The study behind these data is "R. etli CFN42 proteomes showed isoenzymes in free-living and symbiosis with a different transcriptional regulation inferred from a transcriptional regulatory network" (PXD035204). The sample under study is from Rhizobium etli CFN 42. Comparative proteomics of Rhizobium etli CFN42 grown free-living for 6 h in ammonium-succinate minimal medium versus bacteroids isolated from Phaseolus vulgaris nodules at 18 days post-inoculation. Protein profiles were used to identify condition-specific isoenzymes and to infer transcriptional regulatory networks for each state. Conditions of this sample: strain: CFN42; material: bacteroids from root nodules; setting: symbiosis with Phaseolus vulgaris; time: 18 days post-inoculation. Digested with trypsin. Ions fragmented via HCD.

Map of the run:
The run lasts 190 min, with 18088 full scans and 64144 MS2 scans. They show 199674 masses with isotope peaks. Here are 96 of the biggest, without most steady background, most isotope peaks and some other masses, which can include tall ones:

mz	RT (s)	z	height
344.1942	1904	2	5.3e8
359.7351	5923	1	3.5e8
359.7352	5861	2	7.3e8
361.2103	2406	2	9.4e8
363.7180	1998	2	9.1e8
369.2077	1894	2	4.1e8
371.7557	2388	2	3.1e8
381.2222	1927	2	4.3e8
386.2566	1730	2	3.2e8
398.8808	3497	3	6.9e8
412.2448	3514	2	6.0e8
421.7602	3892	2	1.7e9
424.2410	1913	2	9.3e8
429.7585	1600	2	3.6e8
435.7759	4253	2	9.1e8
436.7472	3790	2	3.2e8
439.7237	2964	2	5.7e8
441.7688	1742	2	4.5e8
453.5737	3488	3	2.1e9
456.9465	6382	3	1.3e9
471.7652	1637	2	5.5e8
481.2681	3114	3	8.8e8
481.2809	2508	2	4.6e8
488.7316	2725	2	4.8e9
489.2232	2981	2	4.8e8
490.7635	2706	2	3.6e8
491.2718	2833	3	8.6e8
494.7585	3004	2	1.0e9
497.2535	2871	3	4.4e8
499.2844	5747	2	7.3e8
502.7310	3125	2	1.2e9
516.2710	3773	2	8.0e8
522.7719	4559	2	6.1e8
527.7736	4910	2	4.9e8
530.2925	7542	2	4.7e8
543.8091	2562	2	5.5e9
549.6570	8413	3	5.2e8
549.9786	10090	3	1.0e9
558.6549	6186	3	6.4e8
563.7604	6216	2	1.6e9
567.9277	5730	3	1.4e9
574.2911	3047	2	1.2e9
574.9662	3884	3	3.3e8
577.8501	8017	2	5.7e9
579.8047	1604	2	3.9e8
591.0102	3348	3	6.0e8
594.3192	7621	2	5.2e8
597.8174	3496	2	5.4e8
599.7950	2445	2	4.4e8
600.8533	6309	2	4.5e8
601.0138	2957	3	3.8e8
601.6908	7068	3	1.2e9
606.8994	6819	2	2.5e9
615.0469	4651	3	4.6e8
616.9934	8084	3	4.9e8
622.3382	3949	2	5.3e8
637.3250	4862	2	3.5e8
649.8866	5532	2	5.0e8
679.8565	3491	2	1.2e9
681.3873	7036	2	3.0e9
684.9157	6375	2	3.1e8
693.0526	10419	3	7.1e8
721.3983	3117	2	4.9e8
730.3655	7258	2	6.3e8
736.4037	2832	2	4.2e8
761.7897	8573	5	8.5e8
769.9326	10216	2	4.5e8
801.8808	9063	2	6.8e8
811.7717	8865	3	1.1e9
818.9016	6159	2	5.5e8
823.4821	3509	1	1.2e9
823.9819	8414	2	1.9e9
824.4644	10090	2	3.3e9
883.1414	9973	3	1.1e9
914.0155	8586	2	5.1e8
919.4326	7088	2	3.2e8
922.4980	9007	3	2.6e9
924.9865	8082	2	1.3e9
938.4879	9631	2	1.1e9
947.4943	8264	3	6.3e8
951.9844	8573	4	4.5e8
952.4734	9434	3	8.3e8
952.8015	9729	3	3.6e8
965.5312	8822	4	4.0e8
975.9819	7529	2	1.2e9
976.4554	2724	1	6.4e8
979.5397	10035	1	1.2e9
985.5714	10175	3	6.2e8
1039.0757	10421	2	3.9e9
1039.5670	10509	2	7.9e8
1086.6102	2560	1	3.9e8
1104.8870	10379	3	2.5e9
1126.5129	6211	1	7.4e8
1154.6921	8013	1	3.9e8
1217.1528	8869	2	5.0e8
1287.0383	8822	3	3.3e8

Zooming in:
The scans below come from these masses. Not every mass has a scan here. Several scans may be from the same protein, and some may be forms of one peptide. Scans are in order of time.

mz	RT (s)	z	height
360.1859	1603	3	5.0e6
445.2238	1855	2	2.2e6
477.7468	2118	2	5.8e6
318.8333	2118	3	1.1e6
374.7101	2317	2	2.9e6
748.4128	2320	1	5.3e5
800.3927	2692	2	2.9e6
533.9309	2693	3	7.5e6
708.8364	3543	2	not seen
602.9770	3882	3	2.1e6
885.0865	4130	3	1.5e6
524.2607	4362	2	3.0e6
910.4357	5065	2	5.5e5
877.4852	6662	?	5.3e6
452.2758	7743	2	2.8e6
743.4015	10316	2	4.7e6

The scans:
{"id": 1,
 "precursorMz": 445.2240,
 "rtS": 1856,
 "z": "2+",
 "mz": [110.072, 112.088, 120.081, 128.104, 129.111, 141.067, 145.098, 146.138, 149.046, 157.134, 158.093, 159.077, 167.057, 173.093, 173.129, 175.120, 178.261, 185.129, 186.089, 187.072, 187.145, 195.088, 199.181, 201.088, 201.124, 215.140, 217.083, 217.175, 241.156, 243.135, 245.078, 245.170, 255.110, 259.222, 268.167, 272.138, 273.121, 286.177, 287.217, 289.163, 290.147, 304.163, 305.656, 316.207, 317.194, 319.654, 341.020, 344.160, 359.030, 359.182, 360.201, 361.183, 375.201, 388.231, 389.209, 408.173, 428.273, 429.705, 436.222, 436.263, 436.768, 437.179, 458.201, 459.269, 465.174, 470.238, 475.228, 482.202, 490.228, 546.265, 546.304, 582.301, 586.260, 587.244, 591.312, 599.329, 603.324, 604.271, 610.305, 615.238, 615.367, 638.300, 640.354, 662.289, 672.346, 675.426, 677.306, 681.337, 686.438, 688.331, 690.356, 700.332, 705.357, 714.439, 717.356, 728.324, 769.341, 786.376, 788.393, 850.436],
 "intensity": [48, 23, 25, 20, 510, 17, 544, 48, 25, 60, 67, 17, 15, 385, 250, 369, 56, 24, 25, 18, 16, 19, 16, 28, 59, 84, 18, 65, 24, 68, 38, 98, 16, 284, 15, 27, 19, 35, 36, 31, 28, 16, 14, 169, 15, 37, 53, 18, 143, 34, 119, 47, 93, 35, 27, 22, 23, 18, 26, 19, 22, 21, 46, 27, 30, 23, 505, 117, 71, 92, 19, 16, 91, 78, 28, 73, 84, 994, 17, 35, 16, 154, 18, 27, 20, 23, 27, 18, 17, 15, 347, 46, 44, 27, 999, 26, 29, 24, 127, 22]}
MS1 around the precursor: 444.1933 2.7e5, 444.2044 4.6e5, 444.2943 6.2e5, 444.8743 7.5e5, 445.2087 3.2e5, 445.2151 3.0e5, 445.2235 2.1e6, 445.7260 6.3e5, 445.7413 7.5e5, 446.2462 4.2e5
Possible sequences:
1. TALENADR [0.99]
Annotated peaks: 112.088 imm R-NH3; 145.098 a2; 157.134 int AL-CO; 158.093 y1-NH3; 159.077 int AD-CO; 173.093 b2; 175.120 y1; 185.129 int AL; 186.089 int NA; 187.072 int AD; 215.140 int LE-CO; 243.135 int LE; 268.167 b3-H2O; 272.138 y2-H2O; 273.121 y2-NH3; 286.177 b3; 290.147 y2; 344.160 y3-NH3; 359.182 y6++; 361.183 y3; 436.222 parent-H2O++; 458.201 y4-NH3; 475.228 y4; 586.260 y5-H2O; 587.244 y5-NH3; 604.271 y5; 700.332 y6-NH3; 717.356 y6; 788.393 y7

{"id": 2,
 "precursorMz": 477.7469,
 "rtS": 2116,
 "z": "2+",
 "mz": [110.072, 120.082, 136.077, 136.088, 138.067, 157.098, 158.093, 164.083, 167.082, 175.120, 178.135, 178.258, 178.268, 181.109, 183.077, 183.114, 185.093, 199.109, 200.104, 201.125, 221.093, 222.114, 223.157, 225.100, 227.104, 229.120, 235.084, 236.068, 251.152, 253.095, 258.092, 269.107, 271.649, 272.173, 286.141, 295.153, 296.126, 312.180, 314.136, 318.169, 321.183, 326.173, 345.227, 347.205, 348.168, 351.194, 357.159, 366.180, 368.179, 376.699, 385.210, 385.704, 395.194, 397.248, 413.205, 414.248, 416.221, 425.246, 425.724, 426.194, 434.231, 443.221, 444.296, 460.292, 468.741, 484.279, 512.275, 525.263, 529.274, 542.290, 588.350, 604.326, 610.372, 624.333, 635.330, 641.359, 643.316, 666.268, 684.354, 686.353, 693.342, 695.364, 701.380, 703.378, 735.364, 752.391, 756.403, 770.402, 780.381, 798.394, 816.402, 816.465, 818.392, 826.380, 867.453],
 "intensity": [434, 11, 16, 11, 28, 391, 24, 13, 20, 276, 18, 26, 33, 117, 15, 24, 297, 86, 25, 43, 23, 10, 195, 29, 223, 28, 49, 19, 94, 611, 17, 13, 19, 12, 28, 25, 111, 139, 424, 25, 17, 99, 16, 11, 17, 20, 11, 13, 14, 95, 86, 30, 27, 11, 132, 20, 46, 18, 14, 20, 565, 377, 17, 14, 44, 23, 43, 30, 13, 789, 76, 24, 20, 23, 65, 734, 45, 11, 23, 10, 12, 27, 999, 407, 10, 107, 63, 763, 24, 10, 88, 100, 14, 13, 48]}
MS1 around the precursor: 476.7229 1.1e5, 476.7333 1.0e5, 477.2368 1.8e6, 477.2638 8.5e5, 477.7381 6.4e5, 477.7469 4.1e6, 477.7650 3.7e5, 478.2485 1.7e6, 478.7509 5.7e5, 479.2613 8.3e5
Possible sequences:
1. SPEVVMHR [0.99]
Annotated peaks: 110.072 imm H; 157.098 a2; 158.093 y1-NH3; 167.082 b2-H2O; 175.120 y1; 185.093 b2; 199.109 int PE-CO; 201.125 int EV-CO; 227.104 int PE; 229.120 int EV; 269.107 int MH; 271.649 y4++; 286.141 a3; 295.153 y2-NH3; 296.126 b3-H2O; 312.180 y2; 314.136 b3; 321.183 y5++; 326.173 int PEV; 368.179 int VMH; 376.699 y6-H2O++; 385.210 a4; 385.704 y6++; 395.194 b4-H2O; 413.205 b4; 426.194 y3-NH3; 434.231 y7++; 443.221 y3; 468.741 parent-H2O++; 484.279 a5; 512.275 b5; 525.263 y4-NH3; 542.290 y4; 624.333 y5-NH3; 641.359 y5; 643.316 b6; 693.342 int PEVVMH; 752.391 y6-H2O; 770.402 y6; 780.381 b7; 867.453 y7
Likely co-fragmented peptide: HDPC(cam)VGIR/2 at m/z 477.24, with 253.095 b2; 345.227 y3; 444.296 y4; 604.326 y5; 666.268 b6; 701.380 y6; 816.402 y7

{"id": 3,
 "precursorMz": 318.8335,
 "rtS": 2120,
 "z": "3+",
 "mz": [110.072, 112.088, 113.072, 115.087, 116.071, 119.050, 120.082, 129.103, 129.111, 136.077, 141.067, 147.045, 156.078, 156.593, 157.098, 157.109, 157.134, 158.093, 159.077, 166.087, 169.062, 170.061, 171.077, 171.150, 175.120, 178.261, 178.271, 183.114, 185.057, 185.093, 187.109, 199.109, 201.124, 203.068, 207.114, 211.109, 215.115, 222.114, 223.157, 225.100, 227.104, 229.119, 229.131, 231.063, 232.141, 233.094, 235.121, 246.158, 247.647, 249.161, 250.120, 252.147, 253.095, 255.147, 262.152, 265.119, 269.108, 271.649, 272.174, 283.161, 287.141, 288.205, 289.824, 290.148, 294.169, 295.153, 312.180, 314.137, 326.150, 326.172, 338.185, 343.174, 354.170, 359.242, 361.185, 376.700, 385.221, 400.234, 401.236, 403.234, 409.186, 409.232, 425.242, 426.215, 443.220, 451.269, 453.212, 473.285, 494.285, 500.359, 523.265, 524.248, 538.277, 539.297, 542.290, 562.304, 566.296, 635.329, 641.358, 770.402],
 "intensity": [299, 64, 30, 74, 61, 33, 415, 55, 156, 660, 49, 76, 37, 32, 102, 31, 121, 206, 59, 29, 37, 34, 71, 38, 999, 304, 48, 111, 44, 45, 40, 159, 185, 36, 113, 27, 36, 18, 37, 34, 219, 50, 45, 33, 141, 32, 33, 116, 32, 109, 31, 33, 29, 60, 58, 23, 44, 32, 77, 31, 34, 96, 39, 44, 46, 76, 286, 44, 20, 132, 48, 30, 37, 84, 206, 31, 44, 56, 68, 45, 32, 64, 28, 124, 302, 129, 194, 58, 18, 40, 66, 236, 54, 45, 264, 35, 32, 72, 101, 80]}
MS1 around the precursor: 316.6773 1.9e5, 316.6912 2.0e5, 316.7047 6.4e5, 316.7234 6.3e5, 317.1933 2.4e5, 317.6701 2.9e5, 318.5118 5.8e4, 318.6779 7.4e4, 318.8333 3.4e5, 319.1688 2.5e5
Same neutral mass as scan 2, at another charge and at about the same time. Recurring here: scan 2's b3, y1, y2, y3, y4, y4++, y5 and y6.
Possible sequences:
1. SPEVVMHR [0.99]
Annotated peaks: 110.072 imm H; 112.088 imm R-NH3; 156.593 y2++; 157.098 a2; 157.109 y1-H2O; 158.093 y1-NH3; 175.120 y1; 185.093 b2; 222.114 y3++; 271.649 y4++; 289.824 y7+++; 294.169 y2-H2O; 295.153 y2-NH3; 312.180 y2; 314.137 b3; 326.172 int PEV; 376.700 y6-H2O++; 425.242 int PEVV; 443.220 y3; 542.290 y4; 641.358 y5; 770.402 y6

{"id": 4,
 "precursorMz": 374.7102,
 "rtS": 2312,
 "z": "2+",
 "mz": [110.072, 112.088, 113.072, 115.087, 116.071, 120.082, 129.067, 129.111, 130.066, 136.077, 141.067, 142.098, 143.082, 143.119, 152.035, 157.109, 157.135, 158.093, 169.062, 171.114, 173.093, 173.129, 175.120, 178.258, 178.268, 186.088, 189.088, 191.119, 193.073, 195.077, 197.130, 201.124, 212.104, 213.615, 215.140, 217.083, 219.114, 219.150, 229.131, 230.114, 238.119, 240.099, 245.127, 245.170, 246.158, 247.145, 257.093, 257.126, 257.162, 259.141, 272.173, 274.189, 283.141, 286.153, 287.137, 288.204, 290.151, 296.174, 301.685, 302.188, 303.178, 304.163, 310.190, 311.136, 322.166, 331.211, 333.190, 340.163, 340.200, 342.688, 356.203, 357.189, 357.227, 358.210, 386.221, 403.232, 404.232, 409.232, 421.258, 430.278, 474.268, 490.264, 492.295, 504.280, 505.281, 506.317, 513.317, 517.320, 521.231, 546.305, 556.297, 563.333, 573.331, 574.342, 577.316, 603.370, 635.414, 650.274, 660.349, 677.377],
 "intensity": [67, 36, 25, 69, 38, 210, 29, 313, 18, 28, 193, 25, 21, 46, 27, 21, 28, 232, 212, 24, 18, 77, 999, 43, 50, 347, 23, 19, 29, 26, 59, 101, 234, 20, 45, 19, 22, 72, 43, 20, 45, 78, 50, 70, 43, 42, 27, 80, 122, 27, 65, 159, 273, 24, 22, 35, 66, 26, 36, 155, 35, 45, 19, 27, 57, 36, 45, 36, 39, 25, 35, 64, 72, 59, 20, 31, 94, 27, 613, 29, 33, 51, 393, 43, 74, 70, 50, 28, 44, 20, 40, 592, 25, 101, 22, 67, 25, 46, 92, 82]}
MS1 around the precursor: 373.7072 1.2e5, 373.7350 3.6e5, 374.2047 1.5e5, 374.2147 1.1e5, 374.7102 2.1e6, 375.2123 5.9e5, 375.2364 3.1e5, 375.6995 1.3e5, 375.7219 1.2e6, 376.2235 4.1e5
Possible sequences:
1. ANAAFVR [0.99]
Annotated peaks: 112.088 imm R-NH3; 115.087 int AA-CO; 120.082 imm F; 143.082 int AA; 157.109 y1-H2O; 158.093 a2; 169.062 b2-NH3; 175.120 y1; 186.088 b2; 191.119 int AF-CO; 219.114 int AF; 219.150 int FV-CO; 229.131 a3; 240.099 b3-NH3; 247.145 int FV; 257.126 b3; 257.162 y2-NH3; 274.189 y2; 290.151 int AAF; 311.136 b4-NH3; 404.232 y3-NH3; 421.258 y3; 492.295 y4; 546.305 y5-NH3; 563.333 y5; 660.349 y6-NH3; 677.377 y6

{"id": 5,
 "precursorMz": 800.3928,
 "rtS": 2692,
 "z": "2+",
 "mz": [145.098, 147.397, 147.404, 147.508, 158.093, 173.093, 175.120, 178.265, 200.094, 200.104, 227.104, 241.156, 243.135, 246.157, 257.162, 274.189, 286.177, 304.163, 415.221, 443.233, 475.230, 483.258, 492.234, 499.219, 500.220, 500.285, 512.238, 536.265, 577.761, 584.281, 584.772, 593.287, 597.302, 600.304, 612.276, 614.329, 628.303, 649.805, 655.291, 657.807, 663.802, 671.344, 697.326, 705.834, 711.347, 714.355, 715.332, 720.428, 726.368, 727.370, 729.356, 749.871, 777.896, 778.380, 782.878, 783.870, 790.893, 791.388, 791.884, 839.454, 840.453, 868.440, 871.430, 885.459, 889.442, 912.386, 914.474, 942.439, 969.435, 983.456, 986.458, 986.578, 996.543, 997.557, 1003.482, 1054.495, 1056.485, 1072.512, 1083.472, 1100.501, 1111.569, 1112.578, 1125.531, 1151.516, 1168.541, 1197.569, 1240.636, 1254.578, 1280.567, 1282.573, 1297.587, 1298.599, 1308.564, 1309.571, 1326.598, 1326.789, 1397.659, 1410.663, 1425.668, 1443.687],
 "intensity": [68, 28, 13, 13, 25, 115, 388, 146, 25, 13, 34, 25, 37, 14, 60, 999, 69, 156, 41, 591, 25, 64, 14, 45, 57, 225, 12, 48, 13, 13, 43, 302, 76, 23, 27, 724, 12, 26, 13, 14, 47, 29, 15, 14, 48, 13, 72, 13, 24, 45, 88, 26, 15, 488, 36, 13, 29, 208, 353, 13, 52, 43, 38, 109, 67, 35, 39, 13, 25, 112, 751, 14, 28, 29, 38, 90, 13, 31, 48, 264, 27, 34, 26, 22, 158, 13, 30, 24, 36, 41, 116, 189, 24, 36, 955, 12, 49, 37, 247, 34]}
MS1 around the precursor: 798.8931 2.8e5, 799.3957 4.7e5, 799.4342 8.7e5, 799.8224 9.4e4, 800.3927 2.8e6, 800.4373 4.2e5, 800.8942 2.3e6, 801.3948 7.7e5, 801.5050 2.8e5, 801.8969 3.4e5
Relative to scan 1, this peptide measures about 710.34 Da heavier. Shared peaks include scan 1's b2, b3 and y1. Moved by the same mass, divided by the ion's charge: scan 1's y6++ to 714.355 (y12++ here).
Possible sequences:
1. TALENADRDNPEVR [0.99]
Annotated peaks: 145.098 a2; 158.093 y1-NH3; 173.093 b2; 175.120 y1; 227.104 int PE; 243.135 int LE; 257.162 y2-NH3; 274.189 y2; 286.177 b3; 415.221 b4; 443.233 y7++; 483.258 y4-NH3; 492.234 y8-NH3++; 500.285 y4; 512.238 b5-NH3; 536.265 y9++; 584.281 y10-H2O++; 584.772 y10-NH3++; 593.287 y10++; 597.302 y5-NH3; 600.304 b6; 614.329 y5; 655.291 b12-NH3++; 657.807 y11++; 663.802 b12++; 705.834 y12-NH3++; 711.347 y6-H2O; 714.355 y12++; 715.332 b7; 729.356 y6; 749.871 y13++; 791.388 parent-H2O++; 791.884 parent-NH3++; 871.430 b8; 885.459 y7; 969.435 b9-NH3; 983.456 y8-NH3; 986.458 b9; 1054.495 y9-NH3; 1072.512 a10; 1083.472 b10-NH3; 1100.501 b10; 1168.541 y10-NH3; 1297.587 y11-NH3; 1298.599 a12; 1309.571 b12-NH3; 1326.598 b12; 1410.663 y12-NH3; 1425.668 b13

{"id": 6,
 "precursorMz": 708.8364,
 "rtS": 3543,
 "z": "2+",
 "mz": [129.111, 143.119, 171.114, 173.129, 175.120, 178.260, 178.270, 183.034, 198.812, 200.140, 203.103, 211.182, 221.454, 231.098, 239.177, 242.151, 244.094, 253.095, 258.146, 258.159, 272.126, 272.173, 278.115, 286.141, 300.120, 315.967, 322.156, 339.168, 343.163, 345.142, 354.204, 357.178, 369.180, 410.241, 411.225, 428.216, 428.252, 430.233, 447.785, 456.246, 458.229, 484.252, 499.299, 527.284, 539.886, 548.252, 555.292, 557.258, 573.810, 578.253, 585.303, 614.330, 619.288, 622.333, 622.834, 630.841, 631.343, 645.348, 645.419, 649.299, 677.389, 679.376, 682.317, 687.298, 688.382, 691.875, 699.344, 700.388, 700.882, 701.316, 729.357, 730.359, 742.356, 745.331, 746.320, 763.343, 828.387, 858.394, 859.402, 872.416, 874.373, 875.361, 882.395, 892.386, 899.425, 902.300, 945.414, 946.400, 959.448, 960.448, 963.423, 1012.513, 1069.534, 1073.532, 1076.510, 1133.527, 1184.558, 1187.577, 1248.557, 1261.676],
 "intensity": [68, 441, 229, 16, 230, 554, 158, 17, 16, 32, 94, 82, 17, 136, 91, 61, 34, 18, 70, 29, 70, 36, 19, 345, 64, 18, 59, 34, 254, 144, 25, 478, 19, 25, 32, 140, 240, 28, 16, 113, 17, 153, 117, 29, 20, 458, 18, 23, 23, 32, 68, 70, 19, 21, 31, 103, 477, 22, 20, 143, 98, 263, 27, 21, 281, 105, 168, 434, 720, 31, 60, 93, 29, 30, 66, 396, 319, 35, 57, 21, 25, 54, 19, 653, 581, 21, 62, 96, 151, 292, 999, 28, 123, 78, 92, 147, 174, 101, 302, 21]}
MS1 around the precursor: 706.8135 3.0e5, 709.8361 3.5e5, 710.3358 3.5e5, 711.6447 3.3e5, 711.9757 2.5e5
Possible sequences:
1. TENITEN(deam)DGPAVR [0.75]
2. another sequence or form [0.25]
Annotated peaks: 175.120 y1; 203.103 a2; 231.098 b2; 345.142 b3; 430.233 a4; 458.229 b4; 499.299 y5; 614.330 y6; 649.299 y12-H2O++; 729.357 y7; 858.394 y8; 959.448 y9

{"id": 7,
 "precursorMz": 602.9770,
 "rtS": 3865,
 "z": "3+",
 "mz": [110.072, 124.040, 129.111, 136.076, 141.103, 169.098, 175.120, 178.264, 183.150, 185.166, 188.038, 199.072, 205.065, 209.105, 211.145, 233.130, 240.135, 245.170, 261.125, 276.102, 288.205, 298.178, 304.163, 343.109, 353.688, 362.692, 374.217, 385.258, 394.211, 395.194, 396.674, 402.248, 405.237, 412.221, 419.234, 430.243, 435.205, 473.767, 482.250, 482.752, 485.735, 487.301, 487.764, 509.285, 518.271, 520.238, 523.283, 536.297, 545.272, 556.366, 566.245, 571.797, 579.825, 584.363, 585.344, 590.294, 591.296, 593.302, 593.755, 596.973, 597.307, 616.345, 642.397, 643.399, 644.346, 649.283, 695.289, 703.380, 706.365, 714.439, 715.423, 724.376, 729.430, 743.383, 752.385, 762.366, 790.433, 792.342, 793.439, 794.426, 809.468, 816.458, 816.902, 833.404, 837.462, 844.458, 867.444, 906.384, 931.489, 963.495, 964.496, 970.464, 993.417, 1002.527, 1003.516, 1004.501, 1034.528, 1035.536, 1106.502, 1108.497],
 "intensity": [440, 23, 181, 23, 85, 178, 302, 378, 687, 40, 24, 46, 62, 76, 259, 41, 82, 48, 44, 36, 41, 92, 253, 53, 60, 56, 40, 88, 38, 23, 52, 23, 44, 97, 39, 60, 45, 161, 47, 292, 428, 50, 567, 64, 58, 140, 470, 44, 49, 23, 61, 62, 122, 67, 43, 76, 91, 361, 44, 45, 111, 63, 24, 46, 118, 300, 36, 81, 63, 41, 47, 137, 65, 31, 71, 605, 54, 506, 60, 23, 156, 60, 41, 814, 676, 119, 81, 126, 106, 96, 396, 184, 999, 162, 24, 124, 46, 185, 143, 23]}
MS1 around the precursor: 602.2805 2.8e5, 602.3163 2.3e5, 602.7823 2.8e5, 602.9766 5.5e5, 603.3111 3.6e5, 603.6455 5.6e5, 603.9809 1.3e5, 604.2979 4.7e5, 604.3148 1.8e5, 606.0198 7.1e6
Possible sequences:
1. HRLESTIHAIESEER [0.99]
Annotated peaks: 110.072 imm H; 175.120 y1; 209.105 int HA; 304.163 y2; 353.688 b6-H2O++; 362.692 b6++; 419.234 b7++; 485.735 y8++; 487.764 b8++; 520.238 y4; 523.283 b9++; 536.297 b4; 579.825 b10++; 596.973 parent-H2O+++; 597.307 parent-NH3+++; 644.346 b11++; 649.283 y5; 706.365 b6-H2O; 724.376 b6; 743.383 b13-H2O++; 752.385 b13++; 762.366 y6; 809.468 a7; 816.902 b14++; 833.404 y7; 837.462 b7; 970.464 y8

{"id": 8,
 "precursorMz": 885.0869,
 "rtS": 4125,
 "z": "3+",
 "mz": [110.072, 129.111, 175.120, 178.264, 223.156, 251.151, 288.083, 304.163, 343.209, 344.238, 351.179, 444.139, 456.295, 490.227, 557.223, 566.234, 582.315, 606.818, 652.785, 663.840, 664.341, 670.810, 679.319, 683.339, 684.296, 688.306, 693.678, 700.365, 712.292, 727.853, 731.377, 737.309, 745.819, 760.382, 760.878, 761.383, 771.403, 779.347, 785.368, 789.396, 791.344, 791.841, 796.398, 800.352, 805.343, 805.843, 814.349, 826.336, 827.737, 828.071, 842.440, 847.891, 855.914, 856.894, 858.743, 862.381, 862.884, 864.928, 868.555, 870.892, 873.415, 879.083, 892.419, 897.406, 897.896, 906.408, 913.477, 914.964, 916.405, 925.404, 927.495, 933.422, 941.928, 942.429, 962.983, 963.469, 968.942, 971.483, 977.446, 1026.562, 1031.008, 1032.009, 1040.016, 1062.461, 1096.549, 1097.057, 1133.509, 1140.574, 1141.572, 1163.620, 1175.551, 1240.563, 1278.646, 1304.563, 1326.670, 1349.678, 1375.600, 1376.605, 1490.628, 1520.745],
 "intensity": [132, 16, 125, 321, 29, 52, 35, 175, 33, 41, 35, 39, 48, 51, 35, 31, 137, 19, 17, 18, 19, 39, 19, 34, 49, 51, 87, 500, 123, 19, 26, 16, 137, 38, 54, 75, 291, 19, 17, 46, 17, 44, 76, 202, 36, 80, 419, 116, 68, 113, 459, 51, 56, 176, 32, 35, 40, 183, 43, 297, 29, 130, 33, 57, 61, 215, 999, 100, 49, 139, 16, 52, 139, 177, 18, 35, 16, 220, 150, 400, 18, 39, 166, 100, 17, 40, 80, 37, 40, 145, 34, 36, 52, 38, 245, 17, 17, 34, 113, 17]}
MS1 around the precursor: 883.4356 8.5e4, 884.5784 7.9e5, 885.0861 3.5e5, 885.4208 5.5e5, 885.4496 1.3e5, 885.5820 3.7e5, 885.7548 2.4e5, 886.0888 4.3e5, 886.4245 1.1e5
Possible sequences:
1. GDDSSLHNVHAGNADHLAAAPIGEER [0.99]
Annotated peaks: 110.072 imm H; 175.120 y1; 223.156 int LH-CO; 251.151 int LH; 288.083 b3; 304.163 y2; 351.179 int HNV; 444.139 b5-H2O; 490.227 y4; 557.223 b6-H2O; 582.315 y11++; 652.785 b13++; 683.339 y6-NH3; 684.296 a7; 688.306 b14++; 700.365 y6; 712.292 b7; 737.309 b15-NH3++; 745.819 b15++; 760.878 y15++; 761.383 y15++ 13C; 771.403 y7; 789.396 y23+++; 796.398 y16++; 805.343 b16-H2O++; 805.843 b16-NH3++; 814.349 b16++; 826.336 b8; 827.737 y24+++; 828.071 y24+++ 13C; 842.440 y8; 855.914 y17-H2O++; 862.381 b17-NH3++; 862.884 b17-NH3++ 13C; 864.928 y17++; 870.892 b17++; 879.083 parent-H2O+++; 897.406 b18-H2O++; 897.896 b18-NH3++; 906.408 b18++; 913.477 y9; 925.404 b9; 933.422 b19-NH3++; 941.928 b19++; 942.429 b19++ 13C; 968.942 b20-NH3++; 971.483 y19++; 977.446 b20++; 1026.562 y10; 1031.008 y20-H2O++; 1040.016 y20++; 1062.461 b10; 1096.549 y21++; 1097.057 y21++ 13C; 1133.509 b11; 1163.620 y11; 1175.551 b24++; 1278.646 y12; 1304.563 b13; 1349.678 y13; 1375.600 b14; 1490.628 b15; 1520.745 y15

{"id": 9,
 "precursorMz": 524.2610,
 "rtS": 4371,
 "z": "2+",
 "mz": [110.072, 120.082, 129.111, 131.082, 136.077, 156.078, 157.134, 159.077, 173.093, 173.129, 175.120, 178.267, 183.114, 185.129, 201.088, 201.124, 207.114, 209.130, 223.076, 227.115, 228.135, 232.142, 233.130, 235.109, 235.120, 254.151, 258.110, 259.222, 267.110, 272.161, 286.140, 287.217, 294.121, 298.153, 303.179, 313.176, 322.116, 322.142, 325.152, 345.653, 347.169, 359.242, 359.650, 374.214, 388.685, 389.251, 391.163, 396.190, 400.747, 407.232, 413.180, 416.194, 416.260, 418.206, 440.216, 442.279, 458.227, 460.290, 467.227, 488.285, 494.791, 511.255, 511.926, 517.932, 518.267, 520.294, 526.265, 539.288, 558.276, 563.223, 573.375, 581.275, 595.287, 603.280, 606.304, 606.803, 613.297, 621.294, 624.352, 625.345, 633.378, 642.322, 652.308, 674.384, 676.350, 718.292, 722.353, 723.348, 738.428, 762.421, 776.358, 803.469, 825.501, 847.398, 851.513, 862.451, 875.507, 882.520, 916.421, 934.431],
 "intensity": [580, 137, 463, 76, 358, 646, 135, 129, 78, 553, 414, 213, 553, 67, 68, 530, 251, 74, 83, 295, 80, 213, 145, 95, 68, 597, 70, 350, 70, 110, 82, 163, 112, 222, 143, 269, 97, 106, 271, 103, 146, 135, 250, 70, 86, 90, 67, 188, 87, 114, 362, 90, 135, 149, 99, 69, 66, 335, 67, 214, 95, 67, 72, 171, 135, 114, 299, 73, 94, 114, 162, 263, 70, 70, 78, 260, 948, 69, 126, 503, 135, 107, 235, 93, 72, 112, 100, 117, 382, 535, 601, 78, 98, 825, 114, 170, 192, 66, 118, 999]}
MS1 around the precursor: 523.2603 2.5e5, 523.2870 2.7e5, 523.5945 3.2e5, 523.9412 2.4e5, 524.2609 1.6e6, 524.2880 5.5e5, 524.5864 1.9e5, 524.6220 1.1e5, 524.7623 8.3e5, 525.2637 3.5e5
Possible sequences:
1. ISAYSIDAAH [0.99]
Annotated peaks: 110.072 imm H; 131.082 int SA-CO; 136.077 imm Y; 156.078 y1; 159.077 int SA; 173.129 a2; 183.114 b2-H2O; 201.124 b2; 207.114 int AY-CO; 227.115 y2; 235.109 int AY; 254.151 b3-H2O; 258.110 int DAA; 272.161 b3; 298.153 y3; 322.142 int SAY; 388.685 y7++; 413.180 y4; 526.265 y5; 595.287 y6-H2O; 613.297 y6; 776.358 y7; 847.398 y8; 916.421 y9-H2O; 934.431 y9

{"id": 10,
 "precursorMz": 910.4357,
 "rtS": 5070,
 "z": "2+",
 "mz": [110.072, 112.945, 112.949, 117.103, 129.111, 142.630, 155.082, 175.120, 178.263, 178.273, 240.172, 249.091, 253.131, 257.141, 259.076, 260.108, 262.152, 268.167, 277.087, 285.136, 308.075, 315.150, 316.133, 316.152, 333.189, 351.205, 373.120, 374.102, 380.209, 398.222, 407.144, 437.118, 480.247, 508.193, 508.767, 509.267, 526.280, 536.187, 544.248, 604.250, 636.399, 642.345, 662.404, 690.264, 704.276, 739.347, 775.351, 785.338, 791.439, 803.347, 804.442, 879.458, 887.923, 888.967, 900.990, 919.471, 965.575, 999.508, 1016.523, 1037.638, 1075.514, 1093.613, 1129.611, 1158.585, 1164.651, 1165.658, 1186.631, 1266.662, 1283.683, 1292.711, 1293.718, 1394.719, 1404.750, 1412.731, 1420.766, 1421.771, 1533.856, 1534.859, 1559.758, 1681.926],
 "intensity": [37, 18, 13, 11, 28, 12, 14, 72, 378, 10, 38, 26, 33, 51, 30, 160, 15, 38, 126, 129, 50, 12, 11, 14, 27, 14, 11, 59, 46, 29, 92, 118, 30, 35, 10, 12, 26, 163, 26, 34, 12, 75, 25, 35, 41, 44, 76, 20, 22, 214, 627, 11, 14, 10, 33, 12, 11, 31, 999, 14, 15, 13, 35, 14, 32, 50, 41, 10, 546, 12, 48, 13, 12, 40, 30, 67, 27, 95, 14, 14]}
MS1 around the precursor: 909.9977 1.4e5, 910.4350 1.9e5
Possible sequences: no confident match

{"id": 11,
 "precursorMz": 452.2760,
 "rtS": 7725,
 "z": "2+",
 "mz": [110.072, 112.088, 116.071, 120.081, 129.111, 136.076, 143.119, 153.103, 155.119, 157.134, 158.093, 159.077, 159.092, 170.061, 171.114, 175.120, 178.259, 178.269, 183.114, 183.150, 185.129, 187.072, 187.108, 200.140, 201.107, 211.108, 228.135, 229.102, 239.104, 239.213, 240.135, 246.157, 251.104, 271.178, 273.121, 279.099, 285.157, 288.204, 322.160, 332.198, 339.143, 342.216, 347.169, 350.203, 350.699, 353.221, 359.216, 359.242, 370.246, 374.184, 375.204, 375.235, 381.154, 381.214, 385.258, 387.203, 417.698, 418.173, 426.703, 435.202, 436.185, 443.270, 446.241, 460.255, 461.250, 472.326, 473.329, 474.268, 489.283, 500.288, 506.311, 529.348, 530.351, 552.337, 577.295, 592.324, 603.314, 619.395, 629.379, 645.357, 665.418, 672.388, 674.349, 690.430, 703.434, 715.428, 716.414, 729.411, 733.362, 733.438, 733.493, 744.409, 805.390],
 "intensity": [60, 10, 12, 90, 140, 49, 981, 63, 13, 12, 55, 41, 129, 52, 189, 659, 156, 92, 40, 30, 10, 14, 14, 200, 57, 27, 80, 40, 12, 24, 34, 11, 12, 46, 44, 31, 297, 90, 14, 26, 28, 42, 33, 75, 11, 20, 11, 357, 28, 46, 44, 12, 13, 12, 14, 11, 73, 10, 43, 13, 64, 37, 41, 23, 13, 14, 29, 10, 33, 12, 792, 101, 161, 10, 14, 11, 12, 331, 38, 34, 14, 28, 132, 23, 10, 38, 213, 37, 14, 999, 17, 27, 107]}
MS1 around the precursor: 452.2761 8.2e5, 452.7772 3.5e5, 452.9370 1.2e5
Possible sequences:
1. GINLFAIR [0.99]
Annotated peaks: 112.088 imm R-NH3; 120.081 imm F; 143.119 a2; 153.103 b2-H2O; 157.134 int AI-CO; 158.093 y1-NH3; 171.114 b2; 175.120 y1; 185.129 int AI; 200.140 int IN-CO; 228.135 int IN; 271.178 y2-NH3; 285.157 b3; 288.204 y2; 332.198 int LFA; 342.216 y3-NH3; 359.242 y3; 375.204 int NLF; 381.214 b4-NH3; 443.270 parent-H2O++; 446.241 int NLFA; 489.283 y4-NH3; 506.311 y4; 619.395 y5; 716.414 y6-NH3; 733.438 y6

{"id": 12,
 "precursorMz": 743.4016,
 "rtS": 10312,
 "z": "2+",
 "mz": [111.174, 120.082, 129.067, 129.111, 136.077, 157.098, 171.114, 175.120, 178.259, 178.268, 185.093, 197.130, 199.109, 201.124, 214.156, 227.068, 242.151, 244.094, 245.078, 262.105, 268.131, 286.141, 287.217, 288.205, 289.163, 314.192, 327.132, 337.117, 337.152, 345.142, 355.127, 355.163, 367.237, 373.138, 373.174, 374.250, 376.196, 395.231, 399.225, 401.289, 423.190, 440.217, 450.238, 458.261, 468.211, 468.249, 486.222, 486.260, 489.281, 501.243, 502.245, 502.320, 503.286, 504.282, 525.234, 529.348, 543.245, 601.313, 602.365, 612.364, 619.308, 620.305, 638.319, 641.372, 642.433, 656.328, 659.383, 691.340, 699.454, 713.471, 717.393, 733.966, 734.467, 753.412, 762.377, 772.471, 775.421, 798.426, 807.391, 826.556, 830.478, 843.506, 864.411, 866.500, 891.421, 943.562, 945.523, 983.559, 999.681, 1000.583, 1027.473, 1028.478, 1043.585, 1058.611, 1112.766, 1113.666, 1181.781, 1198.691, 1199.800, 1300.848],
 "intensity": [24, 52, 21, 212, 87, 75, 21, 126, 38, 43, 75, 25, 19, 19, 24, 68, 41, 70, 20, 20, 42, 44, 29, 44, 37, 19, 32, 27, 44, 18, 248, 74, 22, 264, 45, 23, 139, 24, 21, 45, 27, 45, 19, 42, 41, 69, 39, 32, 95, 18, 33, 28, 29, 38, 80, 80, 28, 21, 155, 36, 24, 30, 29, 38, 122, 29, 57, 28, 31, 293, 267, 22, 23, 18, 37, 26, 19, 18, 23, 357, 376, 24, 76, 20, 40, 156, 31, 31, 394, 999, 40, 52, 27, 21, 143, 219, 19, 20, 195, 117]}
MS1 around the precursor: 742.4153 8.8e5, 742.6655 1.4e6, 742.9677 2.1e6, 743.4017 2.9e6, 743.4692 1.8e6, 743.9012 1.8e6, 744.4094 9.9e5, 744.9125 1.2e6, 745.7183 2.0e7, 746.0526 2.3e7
Possible sequences:
1. EDQIGLLDLLSNR [0.99]
Annotated peaks: 171.114 int IG; 175.120 y1; 201.124 int LS; 214.156 int QI-CO; 227.068 b2-H2O; 242.151 int QI; 244.094 int DQ; 245.078 b2; 289.163 y2; 345.142 a3; 355.127 b3-H2O; 373.138 b3; 376.196 y3; 399.225 int GLLD; 468.211 b4-H2O; 486.222 b4; 489.281 y4; 525.234 b5-H2O; 543.245 b5; 602.365 y5; 612.364 y11-H2O++; 638.319 b6-H2O; 656.328 b6; 717.393 y6; 830.478 y7; 943.562 y8; 983.559 y9-NH3; 1000.583 y9; 1113.666 y10

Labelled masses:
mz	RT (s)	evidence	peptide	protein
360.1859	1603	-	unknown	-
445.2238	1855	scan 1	TALENADR	Regulator protein (Q2KCW1)
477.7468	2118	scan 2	SPEVVMHR	Regulator protein (Q2KCW1)
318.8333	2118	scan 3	SPEVVMHR	Regulator protein (Q2KCW1)
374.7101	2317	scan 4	ANAAFVR	Probable DNA glycosylase protein (Q2KCR2)
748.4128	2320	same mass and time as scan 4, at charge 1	ANAAFVR	Probable DNA glycosylase protein (Q2KCR2)
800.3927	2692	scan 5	TALENADRDNPEVR	Regulator protein (Q2KCW1)
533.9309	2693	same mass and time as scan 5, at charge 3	TALENADRDNPEVR	Regulator protein (Q2KCW1)
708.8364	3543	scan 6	TENITEN(deam)DGPAVR (uncertain)	Regulator protein (Q2KCW1), if the peptide is right
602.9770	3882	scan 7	HRLESTIHAIESEER	Regulator protein (Q2KCW1)
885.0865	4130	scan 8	GDDSSLHNVHAGNADHLAAAPIGEER	Regulator protein (Q2KCW1)
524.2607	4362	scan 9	ISAYSIDAAH	Probable DNA glycosylase protein (Q2KCR2)
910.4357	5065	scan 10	unknown	-
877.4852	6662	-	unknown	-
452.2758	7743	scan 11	GINLFAIR	Regulator protein (Q2KCW1)
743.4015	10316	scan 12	EDQIGLLDLLSNR	Probable DNA glycosylase protein (Q2KCR2)

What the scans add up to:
- Scans 1, 2, 3, 5, 7, 8 and 11: 6 peptides of Regulator protein (RHE_CH00506, Q2KCW1). These scans cover residues 22-35, 66-80, 128-161 and 405-412 of its 417 residues. Scan 6 may belong here too.
- Scans 4, 9 and 12: 3 peptides of Probable DNA glycosylase protein (RHE_CH00556, Q2KCR2). These scans cover residues 109-115, 134-146 and 218-227 of its 227 residues.